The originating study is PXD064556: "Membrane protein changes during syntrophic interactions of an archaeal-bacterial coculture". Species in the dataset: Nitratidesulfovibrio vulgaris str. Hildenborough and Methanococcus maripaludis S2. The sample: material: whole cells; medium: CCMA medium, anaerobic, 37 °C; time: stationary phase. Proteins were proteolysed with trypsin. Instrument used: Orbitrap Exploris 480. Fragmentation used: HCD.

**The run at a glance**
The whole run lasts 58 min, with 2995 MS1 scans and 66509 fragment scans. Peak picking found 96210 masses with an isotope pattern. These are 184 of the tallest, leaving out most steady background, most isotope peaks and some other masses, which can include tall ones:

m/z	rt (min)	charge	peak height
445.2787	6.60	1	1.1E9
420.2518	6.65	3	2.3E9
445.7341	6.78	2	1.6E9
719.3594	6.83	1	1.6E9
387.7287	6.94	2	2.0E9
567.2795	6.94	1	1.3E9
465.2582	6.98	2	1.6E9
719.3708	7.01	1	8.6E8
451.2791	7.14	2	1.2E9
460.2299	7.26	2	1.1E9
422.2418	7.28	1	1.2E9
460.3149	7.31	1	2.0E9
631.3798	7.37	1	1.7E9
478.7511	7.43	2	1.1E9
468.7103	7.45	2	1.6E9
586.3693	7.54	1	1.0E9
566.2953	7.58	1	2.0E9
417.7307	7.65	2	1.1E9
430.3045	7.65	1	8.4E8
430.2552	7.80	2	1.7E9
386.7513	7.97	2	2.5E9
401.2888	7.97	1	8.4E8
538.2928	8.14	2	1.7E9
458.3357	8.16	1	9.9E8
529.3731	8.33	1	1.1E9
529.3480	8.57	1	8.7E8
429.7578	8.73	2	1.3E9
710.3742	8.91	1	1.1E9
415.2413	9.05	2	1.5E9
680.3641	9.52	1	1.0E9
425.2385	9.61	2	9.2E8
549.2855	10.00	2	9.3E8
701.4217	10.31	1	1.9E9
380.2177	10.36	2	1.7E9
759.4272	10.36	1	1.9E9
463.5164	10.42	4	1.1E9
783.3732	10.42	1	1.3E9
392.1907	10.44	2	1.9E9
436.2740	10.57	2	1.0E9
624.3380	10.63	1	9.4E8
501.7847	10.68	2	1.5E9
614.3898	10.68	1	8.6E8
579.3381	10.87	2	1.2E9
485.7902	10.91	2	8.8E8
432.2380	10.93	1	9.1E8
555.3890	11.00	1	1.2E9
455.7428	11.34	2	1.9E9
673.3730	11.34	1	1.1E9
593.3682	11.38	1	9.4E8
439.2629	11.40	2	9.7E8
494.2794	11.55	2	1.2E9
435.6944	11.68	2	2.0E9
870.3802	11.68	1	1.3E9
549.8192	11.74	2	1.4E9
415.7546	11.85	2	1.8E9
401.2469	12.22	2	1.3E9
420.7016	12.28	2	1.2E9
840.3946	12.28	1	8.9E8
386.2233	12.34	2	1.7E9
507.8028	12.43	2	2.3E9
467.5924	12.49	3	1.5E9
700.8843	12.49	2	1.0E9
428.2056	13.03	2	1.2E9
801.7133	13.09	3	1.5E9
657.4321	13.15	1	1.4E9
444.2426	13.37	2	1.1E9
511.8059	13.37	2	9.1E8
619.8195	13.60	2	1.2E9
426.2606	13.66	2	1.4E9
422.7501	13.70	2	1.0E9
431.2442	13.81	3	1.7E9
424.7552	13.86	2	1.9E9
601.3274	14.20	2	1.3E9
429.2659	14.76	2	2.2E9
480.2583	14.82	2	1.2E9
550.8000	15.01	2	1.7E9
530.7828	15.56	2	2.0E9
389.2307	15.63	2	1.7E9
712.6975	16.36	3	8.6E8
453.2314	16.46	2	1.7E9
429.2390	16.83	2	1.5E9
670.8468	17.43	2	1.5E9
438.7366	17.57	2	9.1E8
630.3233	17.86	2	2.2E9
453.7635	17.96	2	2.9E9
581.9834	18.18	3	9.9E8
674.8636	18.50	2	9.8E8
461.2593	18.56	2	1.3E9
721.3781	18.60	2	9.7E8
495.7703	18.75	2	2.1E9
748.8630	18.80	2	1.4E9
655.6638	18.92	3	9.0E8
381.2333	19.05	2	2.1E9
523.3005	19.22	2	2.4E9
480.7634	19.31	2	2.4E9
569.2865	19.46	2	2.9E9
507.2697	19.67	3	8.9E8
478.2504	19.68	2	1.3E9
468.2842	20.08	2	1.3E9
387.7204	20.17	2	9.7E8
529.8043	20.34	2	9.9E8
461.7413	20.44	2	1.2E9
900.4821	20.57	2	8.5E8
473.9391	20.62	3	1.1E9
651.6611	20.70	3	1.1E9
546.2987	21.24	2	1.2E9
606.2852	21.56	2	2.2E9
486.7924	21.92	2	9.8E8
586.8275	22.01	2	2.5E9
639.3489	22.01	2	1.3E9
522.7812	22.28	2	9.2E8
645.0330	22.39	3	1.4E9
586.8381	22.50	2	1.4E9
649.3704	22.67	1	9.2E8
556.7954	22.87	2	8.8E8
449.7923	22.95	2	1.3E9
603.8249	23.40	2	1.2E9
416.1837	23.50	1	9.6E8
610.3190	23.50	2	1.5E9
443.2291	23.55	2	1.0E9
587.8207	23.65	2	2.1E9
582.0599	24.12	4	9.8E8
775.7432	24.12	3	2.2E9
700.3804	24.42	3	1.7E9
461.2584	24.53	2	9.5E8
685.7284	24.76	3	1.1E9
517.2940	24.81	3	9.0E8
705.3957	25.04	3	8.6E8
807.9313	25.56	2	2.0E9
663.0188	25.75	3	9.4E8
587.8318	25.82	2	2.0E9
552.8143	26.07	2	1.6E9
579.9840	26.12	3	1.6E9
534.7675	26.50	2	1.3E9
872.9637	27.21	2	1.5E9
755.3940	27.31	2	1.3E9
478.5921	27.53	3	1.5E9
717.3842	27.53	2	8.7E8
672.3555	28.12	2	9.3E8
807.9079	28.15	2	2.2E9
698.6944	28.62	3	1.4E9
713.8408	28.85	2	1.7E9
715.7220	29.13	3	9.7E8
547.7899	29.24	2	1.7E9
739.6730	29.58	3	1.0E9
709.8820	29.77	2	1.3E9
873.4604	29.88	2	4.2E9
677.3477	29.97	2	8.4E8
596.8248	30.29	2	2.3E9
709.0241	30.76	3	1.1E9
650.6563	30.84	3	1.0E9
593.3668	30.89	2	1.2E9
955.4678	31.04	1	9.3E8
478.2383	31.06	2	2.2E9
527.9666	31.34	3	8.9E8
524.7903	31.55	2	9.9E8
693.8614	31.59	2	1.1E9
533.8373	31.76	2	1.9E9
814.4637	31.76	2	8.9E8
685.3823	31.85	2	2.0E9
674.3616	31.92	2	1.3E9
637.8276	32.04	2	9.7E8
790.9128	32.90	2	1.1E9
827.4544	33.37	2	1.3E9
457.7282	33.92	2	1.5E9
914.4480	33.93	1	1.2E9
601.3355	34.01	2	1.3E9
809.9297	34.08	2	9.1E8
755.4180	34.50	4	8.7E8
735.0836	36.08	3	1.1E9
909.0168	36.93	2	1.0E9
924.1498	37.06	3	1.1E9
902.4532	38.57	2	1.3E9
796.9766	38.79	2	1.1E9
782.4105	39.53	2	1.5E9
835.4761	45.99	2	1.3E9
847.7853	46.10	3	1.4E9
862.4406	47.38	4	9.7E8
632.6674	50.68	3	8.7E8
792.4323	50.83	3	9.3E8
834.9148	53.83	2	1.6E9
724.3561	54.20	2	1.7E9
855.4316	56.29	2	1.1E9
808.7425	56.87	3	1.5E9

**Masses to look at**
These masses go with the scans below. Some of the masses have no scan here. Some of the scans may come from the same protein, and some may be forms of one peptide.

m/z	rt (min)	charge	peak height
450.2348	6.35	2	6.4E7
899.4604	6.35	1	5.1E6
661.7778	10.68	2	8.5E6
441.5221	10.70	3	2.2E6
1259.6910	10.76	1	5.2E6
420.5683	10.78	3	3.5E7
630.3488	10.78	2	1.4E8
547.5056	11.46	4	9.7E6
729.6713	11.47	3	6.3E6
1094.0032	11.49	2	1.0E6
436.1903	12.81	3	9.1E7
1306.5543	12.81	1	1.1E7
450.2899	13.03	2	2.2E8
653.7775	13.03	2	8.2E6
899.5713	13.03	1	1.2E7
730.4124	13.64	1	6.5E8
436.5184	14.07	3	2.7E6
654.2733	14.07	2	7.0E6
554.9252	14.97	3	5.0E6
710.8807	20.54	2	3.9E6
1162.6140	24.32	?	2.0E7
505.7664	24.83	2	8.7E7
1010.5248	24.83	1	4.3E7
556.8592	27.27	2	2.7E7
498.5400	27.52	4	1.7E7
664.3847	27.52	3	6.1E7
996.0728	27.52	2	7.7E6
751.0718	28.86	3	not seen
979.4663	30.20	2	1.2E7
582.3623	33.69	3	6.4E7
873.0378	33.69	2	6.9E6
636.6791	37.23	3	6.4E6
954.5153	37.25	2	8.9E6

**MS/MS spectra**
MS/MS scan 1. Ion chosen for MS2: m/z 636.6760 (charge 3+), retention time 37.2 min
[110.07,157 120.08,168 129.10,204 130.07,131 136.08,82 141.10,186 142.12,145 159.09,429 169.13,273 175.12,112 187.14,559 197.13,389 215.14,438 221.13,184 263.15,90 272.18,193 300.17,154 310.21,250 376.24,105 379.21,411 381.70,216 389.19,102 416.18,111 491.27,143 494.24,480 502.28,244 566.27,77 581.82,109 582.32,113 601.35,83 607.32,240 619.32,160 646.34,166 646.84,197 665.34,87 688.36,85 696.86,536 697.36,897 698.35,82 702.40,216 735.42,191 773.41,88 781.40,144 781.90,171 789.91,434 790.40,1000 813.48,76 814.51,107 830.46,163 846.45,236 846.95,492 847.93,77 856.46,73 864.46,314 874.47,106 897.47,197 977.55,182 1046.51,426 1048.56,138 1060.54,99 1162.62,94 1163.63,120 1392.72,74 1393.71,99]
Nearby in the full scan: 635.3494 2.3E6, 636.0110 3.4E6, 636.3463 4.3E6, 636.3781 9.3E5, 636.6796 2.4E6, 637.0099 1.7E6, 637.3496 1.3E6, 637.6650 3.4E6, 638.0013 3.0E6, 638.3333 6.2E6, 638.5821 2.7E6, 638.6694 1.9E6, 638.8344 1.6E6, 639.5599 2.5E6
Peptide call: TFPYQLTQVQTVVMPR
Estimated confidence: 0.90
Not ruled out: none found
Source protein: Lipoprotein, putative (DVU_1648, Q72BI8, Nitratidesulfovibrio vulgaris)
Peak labels:
ion	m/z
y4	502.28
y6	702.40
y2	272.18
a2	221.13
imm. F	120.08
y7	830.46
y1	175.12
b9-18	1060.54
y13-17^2+	773.41
y5	601.35
imm. Y	136.08

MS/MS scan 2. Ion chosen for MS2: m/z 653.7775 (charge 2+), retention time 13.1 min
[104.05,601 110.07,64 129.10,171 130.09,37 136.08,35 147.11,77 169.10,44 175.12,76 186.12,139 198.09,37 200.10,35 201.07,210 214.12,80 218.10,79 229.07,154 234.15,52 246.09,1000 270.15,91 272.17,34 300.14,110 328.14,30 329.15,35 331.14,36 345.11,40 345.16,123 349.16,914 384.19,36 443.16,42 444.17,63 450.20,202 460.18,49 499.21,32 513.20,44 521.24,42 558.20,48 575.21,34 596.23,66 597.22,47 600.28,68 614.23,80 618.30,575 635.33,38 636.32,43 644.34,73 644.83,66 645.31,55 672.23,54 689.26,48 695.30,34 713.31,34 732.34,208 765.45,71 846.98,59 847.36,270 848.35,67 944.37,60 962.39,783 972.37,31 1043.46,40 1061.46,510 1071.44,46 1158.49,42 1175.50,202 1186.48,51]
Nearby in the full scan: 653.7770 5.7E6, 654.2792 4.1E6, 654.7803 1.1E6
Peptide call: MHDLEDNGYGR
Estimated confidence: 0.60
Not ruled out: another sequence or form (prob. 0.40)
Source protein: F420-dependent formate dehydrogenase 1 subunit beta (fdhB1, Q6LXQ2, Methanococcus maripaludis), if the peptide is right
Peak labels:
ion	m/z
imm. M	104.05
y10	1175.50
y1	175.12
imm. H	110.07
b10-17^2+	558.20
y10-17	1158.49
imm. Y	136.08

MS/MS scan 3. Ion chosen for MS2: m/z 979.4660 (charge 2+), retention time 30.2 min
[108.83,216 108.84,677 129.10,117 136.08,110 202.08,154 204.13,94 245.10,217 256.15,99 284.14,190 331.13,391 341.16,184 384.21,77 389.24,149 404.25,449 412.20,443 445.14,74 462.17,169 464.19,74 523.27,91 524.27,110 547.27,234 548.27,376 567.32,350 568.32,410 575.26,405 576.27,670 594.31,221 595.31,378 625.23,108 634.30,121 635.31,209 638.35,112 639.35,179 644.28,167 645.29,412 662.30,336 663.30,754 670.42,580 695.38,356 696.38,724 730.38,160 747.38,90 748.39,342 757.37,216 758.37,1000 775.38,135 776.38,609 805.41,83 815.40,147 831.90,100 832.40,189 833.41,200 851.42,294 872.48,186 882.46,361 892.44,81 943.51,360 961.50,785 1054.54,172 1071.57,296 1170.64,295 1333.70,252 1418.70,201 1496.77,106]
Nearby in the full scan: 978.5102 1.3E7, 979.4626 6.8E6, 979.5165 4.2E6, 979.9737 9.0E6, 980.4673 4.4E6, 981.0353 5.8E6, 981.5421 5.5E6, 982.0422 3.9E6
Peptide call: SNEMYYVQASDPAILEK
Estimated confidence: 0.99
Not ruled out: none found
Source protein: F420-dependent formate dehydrogenase 1 subunit beta (fdhB1, Q6LXQ2, Methanococcus maripaludis)
Peak labels:
ion	m/z
y6	670.42
b3	331.13
y9	943.51
y10	1071.57
y11	1170.64
y12	1333.70
y8	872.48
y10-17	1054.54
b4	462.17
b2	202.08
y3	389.24
y1-18	129.10
imm. Y	136.08
b5	625.23
y13	1496.77
y14-18^2+	805.41
b4-17	445.14

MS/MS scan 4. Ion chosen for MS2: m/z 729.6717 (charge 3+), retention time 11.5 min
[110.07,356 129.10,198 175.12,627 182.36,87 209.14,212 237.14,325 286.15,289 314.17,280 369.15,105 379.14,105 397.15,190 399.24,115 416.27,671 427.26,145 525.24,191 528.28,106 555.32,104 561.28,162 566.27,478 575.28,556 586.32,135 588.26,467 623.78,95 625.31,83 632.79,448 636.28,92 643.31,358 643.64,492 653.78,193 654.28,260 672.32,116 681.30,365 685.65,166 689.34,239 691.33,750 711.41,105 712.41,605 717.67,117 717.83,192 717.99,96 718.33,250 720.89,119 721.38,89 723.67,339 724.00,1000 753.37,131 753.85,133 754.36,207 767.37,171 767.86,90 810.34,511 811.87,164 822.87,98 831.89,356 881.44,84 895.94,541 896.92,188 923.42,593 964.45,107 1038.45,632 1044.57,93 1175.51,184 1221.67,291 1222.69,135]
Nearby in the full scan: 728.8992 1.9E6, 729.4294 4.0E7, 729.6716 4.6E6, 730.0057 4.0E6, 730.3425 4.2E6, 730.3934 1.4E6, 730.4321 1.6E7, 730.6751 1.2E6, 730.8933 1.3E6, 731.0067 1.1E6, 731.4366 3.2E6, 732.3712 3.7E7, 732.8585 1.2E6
Peptide call: DGSHKEVKMHDLEDNGYGR
Estimated confidence: 0.99
Not ruled out: none found
Source protein: F420-dependent formate dehydrogenase 1 subunit beta (fdhB1, Q6LXQ2, Methanococcus maripaludis)
Peak labels:
ion	m/z
precursor-17^3+	724.00
y18^3+	691.33
y9	1038.45
y1	175.12
y8	923.42
b10^2+	575.28
y15^2+	895.94
y7	810.34
y16^3+ 13C	643.64
y5	566.27
y10^2+	588.26
b11^2+	632.79
y6	681.30
y16^3+	643.31
y14^2+	831.89
imm. H	110.07
precursor-18^3+	723.67
b6	654.28
y12^2+ 13C	718.33
b12^2+	689.34
b13^2+ 13C	754.36
y11^2+	653.78
y12^2+	717.83
b5	525.24
b4	397.15
y10	1175.51
y13^2+	767.37
b13^2+	753.85
y17^3+	672.32
a4	369.15
b4-18	379.14
y14-18^2+	822.87
b11-18^2+	623.78
b6-18	636.28
b8	881.44

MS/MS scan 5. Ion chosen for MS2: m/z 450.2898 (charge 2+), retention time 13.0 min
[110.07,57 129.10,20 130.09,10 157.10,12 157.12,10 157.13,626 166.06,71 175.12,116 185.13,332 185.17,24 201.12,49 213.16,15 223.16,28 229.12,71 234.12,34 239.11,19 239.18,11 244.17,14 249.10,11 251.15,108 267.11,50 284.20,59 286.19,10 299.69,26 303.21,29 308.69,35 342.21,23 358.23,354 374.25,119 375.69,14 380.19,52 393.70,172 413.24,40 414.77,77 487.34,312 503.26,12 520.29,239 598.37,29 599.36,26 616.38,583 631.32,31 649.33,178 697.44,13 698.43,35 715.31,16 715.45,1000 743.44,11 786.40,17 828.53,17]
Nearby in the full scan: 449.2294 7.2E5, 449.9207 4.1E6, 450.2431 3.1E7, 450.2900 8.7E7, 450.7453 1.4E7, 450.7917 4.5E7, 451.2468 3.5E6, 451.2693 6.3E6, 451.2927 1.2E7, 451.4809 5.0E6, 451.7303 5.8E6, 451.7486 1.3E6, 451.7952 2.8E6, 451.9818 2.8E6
Peptide call: AIVELAKR
Estimated confidence: 0.99
Not ruled out: none found
Source protein: F420-dependent formate dehydrogenase 1 subunit beta (fdhB1, Q6LXQ2, Methanococcus maripaludis)
Peak labels:
ion	m/z
y6	715.45
a2	157.13
y5	616.38
y6^2+	358.23
b2	185.13
y4	487.34
y3	374.25
y1	175.12
y7^2+	414.77
int(VE)	229.12
b3	284.20
int(VE-28)	201.12
b4	413.24
y6-17	698.43
y5^2+	308.69
y5-18	598.37
y2	303.21
y5-18^2+	299.69
y5-17	599.36
int(IV-28)	185.17
int(IVE)	342.21
y7	828.53
int(IV)	213.16
y4^2+	244.17
y6-18	697.44
y2-17	286.19
Probably co-isolated: IHEPTFR (2+), giving b2 251.15, b3 380.19, y4 520.29, y5 649.33, y6 786.40

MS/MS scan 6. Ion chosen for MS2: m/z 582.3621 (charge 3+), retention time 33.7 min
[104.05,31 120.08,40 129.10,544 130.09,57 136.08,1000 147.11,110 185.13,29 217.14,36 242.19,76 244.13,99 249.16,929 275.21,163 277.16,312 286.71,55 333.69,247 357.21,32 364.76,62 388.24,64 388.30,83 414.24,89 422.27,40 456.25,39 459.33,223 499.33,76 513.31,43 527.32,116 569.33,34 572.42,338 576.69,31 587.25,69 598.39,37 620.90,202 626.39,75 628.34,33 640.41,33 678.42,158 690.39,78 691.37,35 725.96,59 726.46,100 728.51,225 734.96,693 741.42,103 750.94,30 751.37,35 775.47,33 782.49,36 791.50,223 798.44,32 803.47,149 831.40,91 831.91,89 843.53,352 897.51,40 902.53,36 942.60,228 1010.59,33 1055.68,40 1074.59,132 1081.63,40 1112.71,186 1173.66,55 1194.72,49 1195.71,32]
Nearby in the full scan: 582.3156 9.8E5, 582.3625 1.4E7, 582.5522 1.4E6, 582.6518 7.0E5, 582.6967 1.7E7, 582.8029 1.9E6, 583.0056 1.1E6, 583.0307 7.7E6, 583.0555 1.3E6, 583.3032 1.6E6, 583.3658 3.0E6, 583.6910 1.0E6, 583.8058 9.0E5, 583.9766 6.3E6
Peptide call: YLLDKGIVDGVLALKK
Estimated confidence: 0.99
Not ruled out: none found
Source protein: F420-dependent formate dehydrogenase 1 subunit beta (fdhB1, Q6LXQ2, Methanococcus maripaludis)
Peak labels:
ion	m/z
imm. Y	136.08
a2	249.16
y14^2+	734.96
y1-18	129.10
y8	843.53
y5	572.42
b2	277.16
y9	942.60
y7	728.51
y15^2+	791.50
y4	459.33
y12^2+	620.90
y11	1112.71
y2	275.21
y13^2+	678.42
b7	803.47
b10	1074.59
y1	147.11
y14-17^2+	726.46
int(DK)	244.13
int(LDKG)	414.24
y3	388.30
b6	690.39
int(LK)	242.19
y7^2+	364.76
y14-18^2+	725.96
y1-17	130.09
b11	1173.66
y5^2+	286.71
y8^2+	422.27
y10	1055.68
b8	902.53
y15-18^2+	782.49
a7	775.47
int(LDK)	357.21
precursor-17^3+	576.69
int(LA)	185.13

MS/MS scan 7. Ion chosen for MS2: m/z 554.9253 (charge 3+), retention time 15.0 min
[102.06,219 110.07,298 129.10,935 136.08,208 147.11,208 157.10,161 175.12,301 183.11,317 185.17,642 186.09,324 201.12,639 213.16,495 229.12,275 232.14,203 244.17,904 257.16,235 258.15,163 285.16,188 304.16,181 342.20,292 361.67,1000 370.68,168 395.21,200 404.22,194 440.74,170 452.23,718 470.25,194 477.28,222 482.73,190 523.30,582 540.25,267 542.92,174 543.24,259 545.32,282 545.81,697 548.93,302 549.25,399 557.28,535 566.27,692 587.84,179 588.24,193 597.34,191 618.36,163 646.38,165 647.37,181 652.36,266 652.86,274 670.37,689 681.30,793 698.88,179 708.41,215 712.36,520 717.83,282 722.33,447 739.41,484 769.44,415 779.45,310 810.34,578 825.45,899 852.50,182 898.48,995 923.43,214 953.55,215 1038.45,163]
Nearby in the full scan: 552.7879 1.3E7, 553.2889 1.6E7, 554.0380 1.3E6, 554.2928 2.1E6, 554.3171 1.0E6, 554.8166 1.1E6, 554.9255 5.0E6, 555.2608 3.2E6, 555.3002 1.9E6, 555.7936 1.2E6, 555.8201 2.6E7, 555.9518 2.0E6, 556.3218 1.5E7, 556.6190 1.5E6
Relative to scan 4, this peptide measures about 524.24 Da lighter. Recurring here: that scan's y1, y5, y6, y7, y8, y9 and y12^2+. Moved by the same mass, divided by the ion's charge: scan 4's b11^2+ to 370.68 (b6^2+ here).
Peptide call: EVKMHDLEDNGYGR
Estimated confidence: 0.99
Not ruled out: none found
Source protein: F420-dependent formate dehydrogenase 1 subunit beta (fdhB1, Q6LXQ2, Methanococcus maripaludis)
Peak labels:
ion	m/z
b6-18^2+	361.67
y6	681.30
y4	452.23
y5	566.27
a2	201.12
y7	810.34
b6-18	722.33
b9^2+	549.25
precursor-18^3+	548.93
y1	175.12
imm. H	110.07
y12^2+	717.83
b2	229.12
b9-18^2+	540.25
a1	102.06
y8	923.43
imm. Y	136.08
y2	232.14
y3	395.21
b4-18	470.25
b8-18^2+	482.73
b5-18^2+	304.16
b6^2+	370.68
y9	1038.45
Probably co-isolated: LVEVLSSHAR (2+), giving b2 213.16, b3 342.20, y5 557.28, y6 670.37, y7 769.44, y8 898.48

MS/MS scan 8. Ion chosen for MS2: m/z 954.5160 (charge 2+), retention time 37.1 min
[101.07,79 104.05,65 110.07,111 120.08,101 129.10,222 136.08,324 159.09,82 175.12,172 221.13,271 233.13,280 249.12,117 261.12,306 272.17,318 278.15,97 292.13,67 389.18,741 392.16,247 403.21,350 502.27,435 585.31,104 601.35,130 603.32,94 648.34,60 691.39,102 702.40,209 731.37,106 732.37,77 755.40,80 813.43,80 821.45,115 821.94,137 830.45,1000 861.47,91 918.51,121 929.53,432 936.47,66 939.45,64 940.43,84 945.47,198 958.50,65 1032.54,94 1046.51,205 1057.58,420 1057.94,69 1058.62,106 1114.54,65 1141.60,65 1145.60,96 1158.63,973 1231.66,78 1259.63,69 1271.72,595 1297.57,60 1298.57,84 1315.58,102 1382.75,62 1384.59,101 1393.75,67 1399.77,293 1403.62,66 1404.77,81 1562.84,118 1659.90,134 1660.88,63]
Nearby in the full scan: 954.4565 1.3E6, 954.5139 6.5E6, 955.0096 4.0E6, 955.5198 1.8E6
The same neutral mass as scan 1, in a different charge state and at about the same time. Recurring here: that scan's y1, y2, y4, y5, y6 and y7.
Peptide call: TFPYQLTQVQTVVMPR
Estimated confidence: 0.99
Not ruled out: none found
Source protein: Lipoprotein, putative (DVU_1648, Q72BI8, Nitratidesulfovibrio vulgaris)
Peak labels:
ion	m/z
y7	830.45
y10	1158.63
int(PYQ)	389.18
y11	1271.72
y4	502.27
y8	929.53
y9	1057.58
y3	403.21
imm. Y	136.08
y2	272.17
int(PY)	261.12
y12	1399.77
int(PY-28)	233.13
a2	221.13
y6	702.40
y1	175.12
y14-17^2+	821.94
y14	1659.90
y5	601.35
y13	1562.84
b2	249.12
y14-18^2+	821.45
int(PYQLTQ)	731.37
y12-18^2+	691.39
imm. F	120.08
int(PYQLT)	603.32
y7-17	813.43
imm. Q	101.07
b6-18	732.37
int(YQ)	292.13
imm. M	104.05
y10-17	1141.60
y12-17	1382.75

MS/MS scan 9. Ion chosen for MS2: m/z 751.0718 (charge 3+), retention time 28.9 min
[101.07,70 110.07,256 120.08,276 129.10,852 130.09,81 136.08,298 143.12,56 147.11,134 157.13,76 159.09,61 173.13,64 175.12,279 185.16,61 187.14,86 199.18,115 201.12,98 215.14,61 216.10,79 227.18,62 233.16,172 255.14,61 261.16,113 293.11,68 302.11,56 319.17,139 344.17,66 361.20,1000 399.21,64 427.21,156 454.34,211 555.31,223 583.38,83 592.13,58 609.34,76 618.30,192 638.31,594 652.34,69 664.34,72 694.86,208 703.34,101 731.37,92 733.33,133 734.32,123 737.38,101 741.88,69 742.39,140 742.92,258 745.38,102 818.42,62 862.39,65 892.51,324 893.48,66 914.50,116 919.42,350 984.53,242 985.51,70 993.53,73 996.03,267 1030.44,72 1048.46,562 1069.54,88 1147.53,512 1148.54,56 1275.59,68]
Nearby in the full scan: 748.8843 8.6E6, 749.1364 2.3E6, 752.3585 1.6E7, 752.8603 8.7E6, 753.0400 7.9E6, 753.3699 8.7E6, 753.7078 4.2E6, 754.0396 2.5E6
Peptide call: LFYEVDPKDVVKEEIDKGK
Estimated confidence: 0.90
Not ruled out: none found
Source protein: F420-dependent formate dehydrogenase 1 subunit beta (fdhB1, Q6LXQ2, Methanococcus maripaludis)
Peak labels:
ion	m/z
y1-18	129.10
imm. Y	136.08
imm. F	120.08
y17^2+	996.03
y13^2+	742.92
a2	233.16
y1	147.11
y16^2+	914.50
b2	261.16
y1-17	130.09
b5	652.34
y7	818.42

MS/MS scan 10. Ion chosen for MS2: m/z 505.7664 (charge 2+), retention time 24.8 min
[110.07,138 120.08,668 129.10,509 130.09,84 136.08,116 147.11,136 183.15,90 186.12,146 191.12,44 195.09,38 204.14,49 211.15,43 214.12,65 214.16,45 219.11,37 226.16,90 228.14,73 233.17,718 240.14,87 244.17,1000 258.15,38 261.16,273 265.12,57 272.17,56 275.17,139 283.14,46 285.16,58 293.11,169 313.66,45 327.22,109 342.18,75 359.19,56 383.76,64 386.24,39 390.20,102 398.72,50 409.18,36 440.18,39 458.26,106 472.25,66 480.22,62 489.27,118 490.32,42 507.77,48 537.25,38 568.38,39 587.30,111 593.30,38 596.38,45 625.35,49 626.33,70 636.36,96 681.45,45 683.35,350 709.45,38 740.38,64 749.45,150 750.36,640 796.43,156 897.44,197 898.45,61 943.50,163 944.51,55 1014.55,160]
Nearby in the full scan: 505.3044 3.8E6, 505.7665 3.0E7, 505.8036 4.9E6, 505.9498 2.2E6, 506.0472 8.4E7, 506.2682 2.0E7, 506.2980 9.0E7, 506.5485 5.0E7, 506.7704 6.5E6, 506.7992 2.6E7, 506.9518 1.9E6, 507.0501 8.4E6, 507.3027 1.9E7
Peptide call: LFYEVDPK
Estimated confidence: 0.99
Not ruled out: none found
Source protein: F420-dependent formate dehydrogenase 1 subunit beta (fdhB1, Q6LXQ2, Methanococcus maripaludis)
Peak labels:
ion	m/z
y2	244.17
a2	233.17
imm. F	120.08
y6	750.36
y1-18	129.10
b2	261.16
y7	897.44
int(YE)	293.11
y1	147.11
imm. Y	136.08
y5	587.30
y4	458.26
y2-18	226.16
y1-17	130.09
int(YE-28)	265.12
y3	359.19
int(FYE)	440.18

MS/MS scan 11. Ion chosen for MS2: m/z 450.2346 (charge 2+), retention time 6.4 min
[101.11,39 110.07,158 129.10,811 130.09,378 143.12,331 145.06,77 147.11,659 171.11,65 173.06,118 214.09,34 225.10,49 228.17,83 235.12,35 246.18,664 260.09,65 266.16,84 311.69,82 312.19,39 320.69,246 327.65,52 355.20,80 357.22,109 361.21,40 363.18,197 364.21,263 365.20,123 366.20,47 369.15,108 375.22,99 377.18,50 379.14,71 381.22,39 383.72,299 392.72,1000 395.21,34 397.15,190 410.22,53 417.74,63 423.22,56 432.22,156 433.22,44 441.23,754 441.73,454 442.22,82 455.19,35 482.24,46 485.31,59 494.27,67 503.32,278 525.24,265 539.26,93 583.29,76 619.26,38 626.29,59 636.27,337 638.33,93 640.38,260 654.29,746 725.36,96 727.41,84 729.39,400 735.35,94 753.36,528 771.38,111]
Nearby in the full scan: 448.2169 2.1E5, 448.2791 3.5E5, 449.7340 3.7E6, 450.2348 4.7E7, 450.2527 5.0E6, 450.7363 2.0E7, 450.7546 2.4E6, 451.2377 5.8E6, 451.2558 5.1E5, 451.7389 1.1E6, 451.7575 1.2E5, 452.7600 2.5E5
Compared with scan 4, the neutral mass is about 1287.54 Da lighter. The peaks in common include scan 4's b4, b5 and b6.
Peptide call: DGSHKEVK
Estimated confidence: 0.99
Not ruled out: none found
Source protein: F420-dependent formate dehydrogenase 1 subunit beta (fdhB1, Q6LXQ2, Methanococcus maripaludis)
Peak labels:
ion	m/z
y7^2+	392.72
y1-18	129.10
precursor-18^2+	441.23
b6	654.29
y2	246.18
y1	147.11
b7	753.36
precursor-17^2+	441.73
y1-17	130.09
b6-18	636.27
y7-18^2+	383.72
y4	503.32
b5	525.24
y6^2+	364.21
y5	640.38
y5^2+	320.69
b4	397.15
imm. H	110.07
b2	173.06
y3-18	357.22
a4	369.15
y3	375.22
a7	725.36
b7-18	735.35
int(HK)	266.16
y6	727.41
y2-18	228.17
y5-18^2+	311.69
y6-18^2+	355.20
a2	145.06
b4-18	379.14
int(HKEV)	494.27
b3	260.09
y4-18	485.31
a6	626.29
int(GSHK)	410.22
b6^2+	327.65
b7^2+	377.18
int(SH)	225.10
int(SHKE)	482.24
imm. K	101.11
int(HKE)	395.21

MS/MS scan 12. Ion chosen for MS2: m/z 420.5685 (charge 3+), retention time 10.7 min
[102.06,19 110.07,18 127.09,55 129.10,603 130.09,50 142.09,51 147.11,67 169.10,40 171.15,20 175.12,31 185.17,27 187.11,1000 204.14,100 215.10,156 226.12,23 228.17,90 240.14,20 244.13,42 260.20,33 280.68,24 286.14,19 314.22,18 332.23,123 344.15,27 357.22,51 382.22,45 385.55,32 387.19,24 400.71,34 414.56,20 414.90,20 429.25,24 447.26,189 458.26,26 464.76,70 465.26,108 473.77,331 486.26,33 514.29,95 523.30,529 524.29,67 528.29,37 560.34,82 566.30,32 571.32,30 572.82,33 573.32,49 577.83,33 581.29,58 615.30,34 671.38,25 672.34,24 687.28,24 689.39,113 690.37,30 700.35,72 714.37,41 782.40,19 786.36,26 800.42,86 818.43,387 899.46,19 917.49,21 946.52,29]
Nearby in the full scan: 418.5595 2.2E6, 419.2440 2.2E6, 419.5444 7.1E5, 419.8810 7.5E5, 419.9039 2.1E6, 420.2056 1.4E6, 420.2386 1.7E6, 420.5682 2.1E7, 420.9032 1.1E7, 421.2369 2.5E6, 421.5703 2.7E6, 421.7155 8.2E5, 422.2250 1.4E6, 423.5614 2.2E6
Peptide call: DVVKEEIDKGK
Estimated confidence: 0.99
Not ruled out: none found
Source protein: F420-dependent formate dehydrogenase 1 subunit beta (fdhB1, Q6LXQ2, Methanococcus maripaludis)
Peak labels:
ion	m/z
a2	187.11
y1-18	129.10
y9^2+	523.30
y7	818.43
y8^2+	473.77
y4	447.26
b2	215.10
y3	332.23
y6	689.39
y8-17^2+	465.26
y2	204.14
y9-18^2+	514.29
int(VK)	228.17
y7-18	800.42
y5	560.34
b6	700.35
y8-18^2+	464.76
y1	147.11
int(VKE)	357.22
y1-17	130.09
y10^3+	382.22
int(DK)	244.13
y7-18^2+	400.71
int(VKEE)	486.26
b5	571.32
y8	946.52
y6-18	671.38
y5^2+	280.68
y4-18	429.25
int(KEE)	387.19
precursor-18^3+ 13C	414.90
precursor-18^3+	414.56
imm. E	102.06
y3-18	314.22

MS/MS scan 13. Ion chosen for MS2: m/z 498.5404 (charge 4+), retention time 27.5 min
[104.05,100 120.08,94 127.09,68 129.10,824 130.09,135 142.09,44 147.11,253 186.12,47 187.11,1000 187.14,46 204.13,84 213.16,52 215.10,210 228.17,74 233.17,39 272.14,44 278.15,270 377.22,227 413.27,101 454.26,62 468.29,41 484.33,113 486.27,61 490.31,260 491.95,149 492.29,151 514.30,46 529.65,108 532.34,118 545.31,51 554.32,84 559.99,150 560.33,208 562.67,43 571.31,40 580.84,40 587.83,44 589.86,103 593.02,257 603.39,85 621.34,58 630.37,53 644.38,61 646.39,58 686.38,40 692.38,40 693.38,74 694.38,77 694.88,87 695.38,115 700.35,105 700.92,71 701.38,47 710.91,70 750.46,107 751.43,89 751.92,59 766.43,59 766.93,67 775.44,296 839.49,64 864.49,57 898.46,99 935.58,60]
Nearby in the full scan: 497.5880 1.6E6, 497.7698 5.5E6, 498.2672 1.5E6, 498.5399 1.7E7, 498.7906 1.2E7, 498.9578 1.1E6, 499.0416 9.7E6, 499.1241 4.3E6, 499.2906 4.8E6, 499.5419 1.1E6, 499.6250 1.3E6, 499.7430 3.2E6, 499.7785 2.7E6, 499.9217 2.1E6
Compared with scan 12, this peptide measures about 731.45 Da heavier. Recurring here: scan 12's b2, b5, b6 and y1. Moved by the same mass, divided by the ion's charge: scan 12's y2 to 935.58 (y8 here), y5^2+ to 646.39 (y11^2+ here), y8^2+ to 839.49 (y14^2+ here).
Peptide call: DVVKEEIDKGKFIIVMK
Estimated confidence: 0.99
Not ruled out: none found
Source protein: F420-dependent formate dehydrogenase 1 subunit beta (fdhB1, Q6LXQ2, Methanococcus maripaludis)
Peak labels:
ion	m/z
a2	187.11
y1-18	129.10
y13^2+	775.44
y2	278.15
y4	490.31
y15^3+	593.02
y1	147.11
y3	377.22
b2	215.10
y14^3+ 13C	560.33
y14^3+	559.99
y1-17	130.09
y9^2+	532.34
b12^2+ 13C	695.38
y6	750.46
b6	700.35
y10^2+	589.86
imm. M	104.05
imm. F	120.08
b12^2+	694.88
y5	603.39
int(VK)	228.17
y12^2+	710.91
y13-17^2+	766.93
y14^2+	839.49
y8	935.58
y13-18^2+	766.43
b11^2+	621.34
y11^2+	646.39
int(IV)	213.16
int(KG)	186.12
y8^2+	468.29
b5	571.31

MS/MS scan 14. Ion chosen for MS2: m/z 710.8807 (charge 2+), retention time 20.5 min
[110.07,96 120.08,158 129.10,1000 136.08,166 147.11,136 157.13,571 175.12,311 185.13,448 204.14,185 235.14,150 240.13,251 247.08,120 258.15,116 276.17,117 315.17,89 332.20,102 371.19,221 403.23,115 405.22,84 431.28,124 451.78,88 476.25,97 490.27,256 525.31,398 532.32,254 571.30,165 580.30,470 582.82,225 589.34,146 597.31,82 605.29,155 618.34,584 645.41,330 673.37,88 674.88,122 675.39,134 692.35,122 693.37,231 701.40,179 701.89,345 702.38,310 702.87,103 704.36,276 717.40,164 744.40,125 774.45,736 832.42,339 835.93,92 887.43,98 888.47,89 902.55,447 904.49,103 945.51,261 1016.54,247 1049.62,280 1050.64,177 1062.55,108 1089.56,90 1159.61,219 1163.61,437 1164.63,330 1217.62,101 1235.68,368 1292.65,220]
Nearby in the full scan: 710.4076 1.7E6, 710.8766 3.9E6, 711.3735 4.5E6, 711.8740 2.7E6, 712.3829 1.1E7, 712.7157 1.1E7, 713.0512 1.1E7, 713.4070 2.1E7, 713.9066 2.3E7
Peptide call: KEFAIDNLSAQGK
Estimated confidence: 0.99
Not ruled out: none found
Source protein: Lipoprotein, putative (DVU_1648, Q72BI8, Nitratidesulfovibrio vulgaris)
Peak labels:
ion	m/z
y1-18	129.10
y11	1163.61
y8	832.42
b6	704.36
y9	945.51
y5	490.27
b2-18	240.13
y10	1016.54
y12	1292.65
y2	204.14
y7	717.40
imm. F	120.08
b5	589.34
y1	147.11
b2	258.15
y4	403.23
y3	332.20
b11	1217.62
b4	476.25
b10	1089.56
y3-17	315.17
b3	405.22
Probably co-isolated: AIADFKELTAGKR (2+), giving y1 175.12, b2 185.13, b4 371.19, y4 431.28, y5 532.32, y6 645.41, y7 774.45, y8 902.55, y9 1049.62, y11 1235.68

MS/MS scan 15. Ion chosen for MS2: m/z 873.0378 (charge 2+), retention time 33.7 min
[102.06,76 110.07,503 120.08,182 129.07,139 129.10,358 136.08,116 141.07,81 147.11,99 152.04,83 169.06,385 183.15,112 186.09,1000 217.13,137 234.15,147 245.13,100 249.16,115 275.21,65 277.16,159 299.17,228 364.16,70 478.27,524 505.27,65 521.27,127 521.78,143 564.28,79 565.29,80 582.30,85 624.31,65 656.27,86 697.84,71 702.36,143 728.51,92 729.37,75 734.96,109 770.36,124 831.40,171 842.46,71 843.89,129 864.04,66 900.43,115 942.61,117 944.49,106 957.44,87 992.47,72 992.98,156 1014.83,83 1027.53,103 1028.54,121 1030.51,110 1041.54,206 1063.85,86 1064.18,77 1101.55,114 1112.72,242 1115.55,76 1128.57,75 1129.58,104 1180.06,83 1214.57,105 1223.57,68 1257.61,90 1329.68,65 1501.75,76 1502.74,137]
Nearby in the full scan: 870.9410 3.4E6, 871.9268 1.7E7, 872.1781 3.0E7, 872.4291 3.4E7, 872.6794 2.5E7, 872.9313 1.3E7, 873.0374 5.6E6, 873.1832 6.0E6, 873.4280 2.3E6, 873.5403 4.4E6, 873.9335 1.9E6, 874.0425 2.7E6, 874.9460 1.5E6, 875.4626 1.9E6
Same neutral mass as scan 6, in a different charge state and at about the same time. Recurring here: scan 6's b2, y1, y2, y7, y9, y11 and y14^2+.
Peptide call: YLLDKGIVDGVLALKK
Estimated confidence: 0.90
Not ruled out: none found
Source protein: F420-dependent formate dehydrogenase 1 subunit beta (fdhB1, Q6LXQ2, Methanococcus maripaludis)
Peak labels:
ion	m/z
y1-18	129.10
y11	1112.72
b2	277.16
y9	942.61
imm. Y	136.08
a2	249.16
y14^2+	734.96
y1	147.11
y7	728.51
b4	505.27
y2	275.21
Probably co-isolated: GQLFGPGRVDGPFPEHYEPFESPLESHPFSK (4+), giving b2 186.09, y2 234.15, b3 299.17, y4 478.27, y6 702.36, y7 831.40, y8 944.49, b10 1027.53, y9 1041.54, y10 1128.57, y11 1257.61, y13 1501.75

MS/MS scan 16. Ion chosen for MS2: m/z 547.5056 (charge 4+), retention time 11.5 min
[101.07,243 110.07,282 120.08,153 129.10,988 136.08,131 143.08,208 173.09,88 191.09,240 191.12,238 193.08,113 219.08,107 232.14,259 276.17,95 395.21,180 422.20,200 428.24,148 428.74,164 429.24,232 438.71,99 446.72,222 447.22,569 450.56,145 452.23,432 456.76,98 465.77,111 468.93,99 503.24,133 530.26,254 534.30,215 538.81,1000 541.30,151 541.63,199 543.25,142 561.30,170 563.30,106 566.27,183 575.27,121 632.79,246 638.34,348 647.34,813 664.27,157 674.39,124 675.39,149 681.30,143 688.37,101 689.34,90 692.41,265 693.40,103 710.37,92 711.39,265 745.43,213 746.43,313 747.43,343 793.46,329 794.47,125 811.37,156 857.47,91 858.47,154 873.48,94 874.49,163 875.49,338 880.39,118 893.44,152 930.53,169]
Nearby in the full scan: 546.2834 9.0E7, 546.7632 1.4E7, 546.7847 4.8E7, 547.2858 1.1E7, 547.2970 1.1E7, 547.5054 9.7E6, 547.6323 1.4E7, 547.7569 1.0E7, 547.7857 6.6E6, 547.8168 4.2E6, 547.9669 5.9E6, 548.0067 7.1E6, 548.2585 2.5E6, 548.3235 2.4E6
Same neutral mass as scan 4, in a different charge state and at about the same time. The peaks in common include scan 4's b10^2+, b11^2+, b12^2+, y5 and y6.
Peptide call: DGSHKEVKMHDLEDNGYGR
Estimated confidence: 0.90
Not ruled out: none found
Source protein: F420-dependent formate dehydrogenase 1 subunit beta (fdhB1, Q6LXQ2, Methanococcus maripaludis)
Peak labels:
ion	m/z
y4	452.23
imm. H	110.07
y2	232.14
b11^2+	632.79
b11^3+	422.20
y5	566.27
y3	395.21
y6-17	664.27
b14^2+	811.37
y6	681.30
precursor-17^4+	543.25
imm. Y	136.08
b10^2+	575.27
b12^2+	689.34

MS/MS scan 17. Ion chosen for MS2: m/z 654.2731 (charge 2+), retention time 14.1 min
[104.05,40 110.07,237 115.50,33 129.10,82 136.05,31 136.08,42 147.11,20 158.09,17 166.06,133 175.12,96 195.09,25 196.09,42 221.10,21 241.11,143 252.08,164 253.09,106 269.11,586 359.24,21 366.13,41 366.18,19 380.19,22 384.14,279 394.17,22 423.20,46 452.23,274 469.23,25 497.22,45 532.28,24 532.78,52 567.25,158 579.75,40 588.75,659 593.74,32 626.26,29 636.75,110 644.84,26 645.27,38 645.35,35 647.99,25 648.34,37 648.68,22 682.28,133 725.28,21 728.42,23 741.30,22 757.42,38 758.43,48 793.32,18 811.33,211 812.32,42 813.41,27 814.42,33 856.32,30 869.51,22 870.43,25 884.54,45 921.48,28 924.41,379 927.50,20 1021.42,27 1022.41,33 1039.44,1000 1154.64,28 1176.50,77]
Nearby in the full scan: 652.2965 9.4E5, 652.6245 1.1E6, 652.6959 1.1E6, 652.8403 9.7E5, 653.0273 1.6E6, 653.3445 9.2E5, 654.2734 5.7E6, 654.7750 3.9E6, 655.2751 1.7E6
Peptide call: MHDLEDN(deam)GYGR
Estimated confidence: 0.99
Not ruled out: none found
Source protein: F420-dependent formate dehydrogenase 1 subunit beta (fdhB1, Q6LXQ2, Methanococcus maripaludis)
Peak labels:
ion	m/z
y9	1039.44
y10^2+	588.75
b2	269.11
y8	924.41
b3	384.14
y4	452.23
imm. H	110.07
y7	811.33
y5	567.25
a2	241.11
y6	682.28
int(HD)	253.09
y1	175.12
y10	1176.50
b4	497.22
imm. Y	136.08
b3-18	366.13
y10-18^2+	579.75
imm. M	104.05
precursor-18^2+	645.27
y9-17	1022.41
b7	856.32
b5	626.26
y9-18	1021.42
a4	469.23
b6	741.30
int(HDL)	366.18
y7-18	793.32
y1-17	158.09

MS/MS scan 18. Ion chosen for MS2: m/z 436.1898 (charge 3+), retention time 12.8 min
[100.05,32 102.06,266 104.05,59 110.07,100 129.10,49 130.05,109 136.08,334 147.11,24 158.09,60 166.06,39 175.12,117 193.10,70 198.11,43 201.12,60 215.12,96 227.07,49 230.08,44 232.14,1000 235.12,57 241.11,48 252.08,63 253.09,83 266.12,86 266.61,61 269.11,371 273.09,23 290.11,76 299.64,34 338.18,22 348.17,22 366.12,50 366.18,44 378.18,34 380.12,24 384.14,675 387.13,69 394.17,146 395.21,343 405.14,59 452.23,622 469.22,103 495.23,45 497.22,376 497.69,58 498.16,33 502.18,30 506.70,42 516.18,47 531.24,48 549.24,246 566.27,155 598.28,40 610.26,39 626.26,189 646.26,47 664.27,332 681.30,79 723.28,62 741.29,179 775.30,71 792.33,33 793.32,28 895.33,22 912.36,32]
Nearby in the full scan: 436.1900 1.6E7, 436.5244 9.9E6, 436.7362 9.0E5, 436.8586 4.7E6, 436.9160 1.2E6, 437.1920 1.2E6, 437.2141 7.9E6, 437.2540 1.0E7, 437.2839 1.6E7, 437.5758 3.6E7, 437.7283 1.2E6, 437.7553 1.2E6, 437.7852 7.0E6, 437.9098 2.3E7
Relative to scan 17, the neutral mass is about 0.98 Da lighter. Shared peaks include scan 17's b2, b3, b4, b5, b6, y1 and y4. Shifted by that mass: that scan's y5 to 566.27, y6 to 681.30.
Peptide call: MHDLEDNGYGR
Estimated confidence: 0.99
Not ruled out: none found
Source protein: F420-dependent formate dehydrogenase 1 subunit beta (fdhB1, Q6LXQ2, Methanococcus maripaludis)
Peak labels:
ion	m/z
y2	232.14
b3	384.14
y4	452.23
b4	497.22
b2	269.11
y3	395.21
imm. Y	136.08
y6-17	664.27
imm. E	102.06
y5-17	549.24
b5	626.26
b6	741.29
y5	566.27
y1	175.12
a4	469.22
imm. H	110.07
y2-17	215.12
int(HD)	253.09
y6	681.30
b6-18	723.28
y1-17	158.09
imm. M	104.05
b3-18	366.12
a2	241.11
int(DN)	230.08
int(HDL)	366.18
y3^2+	198.11
y3-17	378.18
y7-18	792.33
b8	912.36
y7-17	793.32
b8-17	895.33

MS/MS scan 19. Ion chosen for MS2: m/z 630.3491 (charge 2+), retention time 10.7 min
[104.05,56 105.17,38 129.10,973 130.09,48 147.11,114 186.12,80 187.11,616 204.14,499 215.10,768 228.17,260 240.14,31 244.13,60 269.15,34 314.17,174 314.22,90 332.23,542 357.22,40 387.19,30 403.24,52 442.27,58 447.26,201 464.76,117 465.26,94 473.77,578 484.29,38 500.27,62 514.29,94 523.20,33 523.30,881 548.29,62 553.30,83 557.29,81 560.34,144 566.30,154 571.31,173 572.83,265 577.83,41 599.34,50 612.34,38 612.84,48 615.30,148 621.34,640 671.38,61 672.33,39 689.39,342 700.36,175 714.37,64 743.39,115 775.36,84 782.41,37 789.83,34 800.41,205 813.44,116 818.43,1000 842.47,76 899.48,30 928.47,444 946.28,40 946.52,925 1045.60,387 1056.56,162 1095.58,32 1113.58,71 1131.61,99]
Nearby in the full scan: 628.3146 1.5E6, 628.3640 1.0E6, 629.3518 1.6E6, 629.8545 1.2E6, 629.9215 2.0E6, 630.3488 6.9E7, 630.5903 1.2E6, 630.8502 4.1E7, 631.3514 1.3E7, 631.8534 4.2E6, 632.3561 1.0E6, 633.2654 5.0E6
The same neutral mass as scan 12, in a different charge state and at about the same time. Recurring here: scan 12's y3, y4, y5, y6, y7, y8, y8^2+ and y9^2+.
Peptide call: DVVKEEIDKGK
Estimated confidence: 0.99
Not ruled out: none found
Source protein: F420-dependent formate dehydrogenase 1 subunit beta (fdhB1, Q6LXQ2, Methanococcus maripaludis)
Peak labels:
ion	m/z
y7	818.43
y1-18	129.10
y8	946.52
y9^2+	523.30
b2	215.10
precursor-18^2+	621.34
a2	187.11
y8^2+	473.77
y3	332.23
y2	204.14
b8	928.47
y9	1045.60
y6	689.39
y10^2+	572.83
int(VK)	228.17
y7-18	800.41
y4	447.26
b6	700.36
b3	314.17
b5	571.31
b9	1056.56
y5	560.34
y8-18^2+	464.76
b7	813.44
y1	147.11
y9-18^2+	514.29
y8-17^2+	465.26
y3-18	314.22
b5-18	553.30
b10^2+	557.29
y2-18	186.12
b10	1113.58
b10-18^2+	548.29
int(KEEI)	500.27
y6-18	671.38
int(DK)	244.13
b4	442.27
y1-17	130.09
int(VKE)	357.22
b10-18	1095.58
int(KEE)	387.19

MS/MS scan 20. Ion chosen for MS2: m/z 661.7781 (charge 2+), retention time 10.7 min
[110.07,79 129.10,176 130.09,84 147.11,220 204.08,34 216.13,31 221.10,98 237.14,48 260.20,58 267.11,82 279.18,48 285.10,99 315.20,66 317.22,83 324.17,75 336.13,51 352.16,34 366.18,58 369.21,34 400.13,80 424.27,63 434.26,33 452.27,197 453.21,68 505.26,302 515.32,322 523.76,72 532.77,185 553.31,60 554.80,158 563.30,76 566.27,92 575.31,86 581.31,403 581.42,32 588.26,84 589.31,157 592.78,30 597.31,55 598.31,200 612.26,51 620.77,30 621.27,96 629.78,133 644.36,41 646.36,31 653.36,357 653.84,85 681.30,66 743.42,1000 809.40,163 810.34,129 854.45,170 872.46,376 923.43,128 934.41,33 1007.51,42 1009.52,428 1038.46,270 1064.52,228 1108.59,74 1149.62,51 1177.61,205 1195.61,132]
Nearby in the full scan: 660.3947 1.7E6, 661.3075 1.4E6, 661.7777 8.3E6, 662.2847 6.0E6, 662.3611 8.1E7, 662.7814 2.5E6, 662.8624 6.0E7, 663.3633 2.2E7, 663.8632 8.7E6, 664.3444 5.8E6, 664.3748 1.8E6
Compared with scan 18, the neutral mass is about 15.99 Da heavier. Shared peaks include scan 18's y5 and y6. Moved by the same mass: that scan's b2 to 285.10, b3 to 400.13.
Peptide call: M(ox)HDLEDNGYGR
Estimated confidence: 0.90
Not ruled out: none found
Source protein: F420-dependent formate dehydrogenase 1 subunit beta (fdhB1, Q6LXQ2, Methanococcus maripaludis)
Peak labels:
ion	m/z
y9	1038.46
precursor-64^2+	629.78
y7	810.34
y8	923.43
b2	285.10
b2-64	221.10
y5	566.27
y10^2+	588.26
b3	400.13
imm. H	110.07
y8-18^2+	453.21
y6	681.30
b3-64	336.13
Probably co-isolated: KSVHEPMPTGIK (2+), giving y1 147.11, b2 216.13, y2 260.20, b3 315.20, y3 317.22, b4 452.27, y5 515.32, b5 581.31, y6 646.36, y7 743.42, b7 809.40, y8 872.46, b9 1007.51, y9 1009.52, b10 1064.52, y10 1108.59, b11 1177.61, y11 1195.61

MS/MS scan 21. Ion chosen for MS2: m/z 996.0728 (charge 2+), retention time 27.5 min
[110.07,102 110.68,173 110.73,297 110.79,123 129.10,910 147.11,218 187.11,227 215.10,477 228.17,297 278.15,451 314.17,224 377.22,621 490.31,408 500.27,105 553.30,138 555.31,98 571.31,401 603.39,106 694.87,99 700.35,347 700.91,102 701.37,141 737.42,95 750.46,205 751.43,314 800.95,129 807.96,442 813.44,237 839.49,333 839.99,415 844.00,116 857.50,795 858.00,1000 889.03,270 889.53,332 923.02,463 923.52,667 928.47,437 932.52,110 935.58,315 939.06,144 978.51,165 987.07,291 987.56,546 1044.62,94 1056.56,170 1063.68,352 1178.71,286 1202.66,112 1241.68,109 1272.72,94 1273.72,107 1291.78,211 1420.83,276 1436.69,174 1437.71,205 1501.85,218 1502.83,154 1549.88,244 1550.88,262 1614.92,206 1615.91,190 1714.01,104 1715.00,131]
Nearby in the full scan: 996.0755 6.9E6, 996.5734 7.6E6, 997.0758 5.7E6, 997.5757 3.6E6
The same neutral mass as scan 13, in a different charge state and at about the same time. Shared peaks include scan 13's y1, y2, y3, y4, y5, y6, y8 and y14^2+.
Peptide call: DVVKEEIDKGKFIIVMK
Estimated confidence: 0.99
Not ruled out: none found
Source protein: F420-dependent formate dehydrogenase 1 subunit beta (fdhB1, Q6LXQ2, Methanococcus maripaludis)
Peak labels:
ion	m/z
b15^2+ 13C	858.00
y1-18	129.10
b15^2+	857.50
b16^2+ 13C	923.52
y3	377.22
precursor-17^2+	987.56
b2	215.10
b16^2+	923.02
y2	278.15
b14^2+	807.96
b8	928.47
y14^2+ 13C	839.99
y4	490.31
b5	571.31
y9	1063.68
b6	700.35
y14^2+	839.49
y15^2+ 13C	889.53
y8	935.58
b13^2+	751.43
int(VK)	228.17
precursor-18^2+	987.07
y10	1178.71
y12	1420.83
y15^2+	889.03
y13 13C	1550.88
y13	1549.88
b7	813.44
a2	187.11
b3	314.17
b13	1501.85
y1	147.11
y11	1291.78
b14	1614.92
y6	750.46
b9	1056.56
b5-18	553.30
b15 13C	1715.00
b11	1241.68
y5	603.39
int(KEEI)	500.27
b15	1714.01
b12^2+	694.87

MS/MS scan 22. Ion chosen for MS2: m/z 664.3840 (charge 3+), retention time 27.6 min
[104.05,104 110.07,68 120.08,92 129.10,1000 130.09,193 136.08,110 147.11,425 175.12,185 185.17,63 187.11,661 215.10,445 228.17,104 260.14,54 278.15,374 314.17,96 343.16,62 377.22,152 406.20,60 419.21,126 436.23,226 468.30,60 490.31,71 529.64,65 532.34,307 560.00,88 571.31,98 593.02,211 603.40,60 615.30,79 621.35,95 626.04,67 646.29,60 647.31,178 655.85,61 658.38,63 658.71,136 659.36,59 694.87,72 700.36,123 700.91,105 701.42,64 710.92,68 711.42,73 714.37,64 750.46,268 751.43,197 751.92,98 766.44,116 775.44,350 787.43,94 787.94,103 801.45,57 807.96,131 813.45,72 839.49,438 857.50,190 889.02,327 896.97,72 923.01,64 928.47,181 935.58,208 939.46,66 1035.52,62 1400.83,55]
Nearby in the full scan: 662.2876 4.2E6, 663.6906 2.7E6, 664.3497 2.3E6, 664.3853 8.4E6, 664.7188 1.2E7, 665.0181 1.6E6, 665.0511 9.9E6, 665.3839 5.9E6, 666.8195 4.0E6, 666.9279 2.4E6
Same neutral mass as scan 21, in a different charge state and at about the same time. Shared peaks include that scan's y2, y3, y4, y5, y6, y8, y14^2+ and y15^2+.
Peptide call: DVVKEEIDKGKFIIVMK
Estimated confidence: 0.99
Not ruled out: none found
Source protein: F420-dependent formate dehydrogenase 1 subunit beta (fdhB1, Q6LXQ2, Methanococcus maripaludis)
Peak labels:
ion	m/z
y1-18	129.10
a2	187.11
b2	215.10
y14^2+	839.49
y1	147.11
y2	278.15
y13^2+	775.44
y15^2+	889.02
y9^2+	532.34
y6	750.46
y15^3+	593.02
y8	935.58
b13^2+	751.43
y1-17	130.09
b15^2+	857.50
b8	928.47
y3	377.22
precursor-17^3+	658.71
b14^2+	807.96
b6	700.36
y13-18^2+	766.44
imm. M	104.05
int(VK)	228.17
b5	571.31
b3	314.17
b11^2+	621.35
imm. F	120.08
y14^3+	560.00
y12^2+ 13C	711.42
b7	813.45
b12^2+	694.87
y4	490.31
y12^2+	710.92
y16^3+	626.04
b16^2+	923.01
precursor-18^3+	658.38
y5	603.40
y8^2+	468.30
y2-18	260.14

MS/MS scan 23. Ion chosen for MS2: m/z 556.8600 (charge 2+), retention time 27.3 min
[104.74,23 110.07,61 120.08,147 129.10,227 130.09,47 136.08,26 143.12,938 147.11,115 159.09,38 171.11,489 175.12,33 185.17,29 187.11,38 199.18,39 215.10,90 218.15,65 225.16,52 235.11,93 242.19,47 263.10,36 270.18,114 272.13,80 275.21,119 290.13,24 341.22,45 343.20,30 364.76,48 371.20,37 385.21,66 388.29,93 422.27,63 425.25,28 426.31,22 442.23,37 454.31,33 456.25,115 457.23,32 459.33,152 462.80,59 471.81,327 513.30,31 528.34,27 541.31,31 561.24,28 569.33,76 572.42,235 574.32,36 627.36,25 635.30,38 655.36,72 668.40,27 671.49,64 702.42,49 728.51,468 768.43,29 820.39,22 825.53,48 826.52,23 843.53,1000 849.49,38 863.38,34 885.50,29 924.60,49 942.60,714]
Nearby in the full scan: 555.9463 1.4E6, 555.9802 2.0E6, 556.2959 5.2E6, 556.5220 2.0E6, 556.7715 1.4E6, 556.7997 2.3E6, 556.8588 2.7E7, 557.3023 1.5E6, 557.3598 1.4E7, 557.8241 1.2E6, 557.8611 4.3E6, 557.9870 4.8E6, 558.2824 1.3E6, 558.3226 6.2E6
Compared with scan 15, this peptide measures about 632.36 Da lighter. The peaks in common include that scan's y1, y2, y7 and y9.
Peptide call: GIVDGVLALKK
Estimated confidence: 0.99
Not ruled out: none found
Source protein: F420-dependent formate dehydrogenase 1 subunit beta (fdhB1, Q6LXQ2, Methanococcus maripaludis)
Peak labels:
ion	m/z
y8	843.53
a2	143.12
y9	942.60
b2	171.11
y7	728.51
y9^2+	471.81
y5	572.42
y1-18	129.10
y4	459.33
y2	275.21
y1	147.11
b3	270.18
y3	388.29
int(VD)	215.10
int(VDG)	272.13
b4	385.21
y6	671.49
y8^2+	422.27
y9-18^2+	462.80
y7^2+	364.76
y1-17	130.09
a3	242.19
int(GVLA)	341.22
int(VD-28)	187.11
int(VDGV)	371.20
b5	442.23
int(LALK)	426.31

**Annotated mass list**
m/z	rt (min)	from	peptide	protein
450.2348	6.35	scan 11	DGSHKEVK	fdhB1
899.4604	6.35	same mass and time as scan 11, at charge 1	DGSHKEVK	fdhB1
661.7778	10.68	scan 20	M(ox)HDLEDNGYGR	fdhB1
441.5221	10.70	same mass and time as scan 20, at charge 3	M(ox)HDLEDNGYGR	fdhB1
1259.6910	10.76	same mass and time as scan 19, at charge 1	DVVKEEIDKGK	fdhB1
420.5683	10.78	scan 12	DVVKEEIDKGK	fdhB1
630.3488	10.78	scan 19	DVVKEEIDKGK	fdhB1
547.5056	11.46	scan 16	DGSHKEVKMHDLEDNGYGR	fdhB1
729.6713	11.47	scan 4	DGSHKEVKMHDLEDNGYGR	fdhB1
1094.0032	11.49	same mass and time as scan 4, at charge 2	DGSHKEVKMHDLEDNGYGR	fdhB1
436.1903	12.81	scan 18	MHDLEDNGYGR	fdhB1
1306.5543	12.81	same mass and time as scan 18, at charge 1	MHDLEDNGYGR	fdhB1
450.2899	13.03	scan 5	AIVELAKR	fdhB1
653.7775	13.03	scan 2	MHDLEDNGYGR (uncertain)	fdhB1, if the peptide is right
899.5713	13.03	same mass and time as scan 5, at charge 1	AIVELAKR	fdhB1
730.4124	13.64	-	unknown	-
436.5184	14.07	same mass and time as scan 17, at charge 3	MHDLEDN(deam)GYGR	fdhB1
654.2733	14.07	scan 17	MHDLEDN(deam)GYGR	fdhB1
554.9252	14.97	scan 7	EVKMHDLEDNGYGR	fdhB1
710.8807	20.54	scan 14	KEFAIDNLSAQGK	Lipoprotein, putative (Q72BI8)
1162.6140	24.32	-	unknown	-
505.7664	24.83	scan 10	LFYEVDPK	fdhB1
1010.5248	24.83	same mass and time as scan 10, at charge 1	LFYEVDPK	fdhB1
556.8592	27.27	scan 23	GIVDGVLALKK	fdhB1
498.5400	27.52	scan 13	DVVKEEIDKGKFIIVMK	fdhB1
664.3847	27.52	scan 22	DVVKEEIDKGKFIIVMK	fdhB1
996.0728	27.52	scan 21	DVVKEEIDKGKFIIVMK	fdhB1
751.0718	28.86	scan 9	LFYEVDPKDVVKEEIDKGK	fdhB1
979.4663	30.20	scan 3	SNEMYYVQASDPAILEK	fdhB1
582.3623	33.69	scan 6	YLLDKGIVDGVLALKK	fdhB1
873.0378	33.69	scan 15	YLLDKGIVDGVLALKK	fdhB1
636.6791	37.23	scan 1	TFPYQLTQVQTVVMPR	Lipoprotein, putative (Q72BI8)
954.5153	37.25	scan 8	TFPYQLTQVQTVVMPR	Lipoprotein, putative (Q72BI8)

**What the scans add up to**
- Scans 1, 8 and 14: 2 peptides of Lipoprotein, putative (DVU_1648, Q72BI8, Nitratidesulfovibrio vulgaris). These scans cover residues 89-101 and 130-145 of its 146 residues.
- Scans 3, 4, 5, 6, 7, 9, 10, 11, 12, 13, 15, 16, 17, 18, 19, 20, 21, 22 and 23: 12 peptides of F420-dependent formate dehydrogenase 1 subunit beta (fdhB1, Q6LXQ2, Methanococcus maripaludis). These scans cover residues 2-18, 31-46, 102-109 and 139-182 of its 387 residues. Scan 2 may belong here too.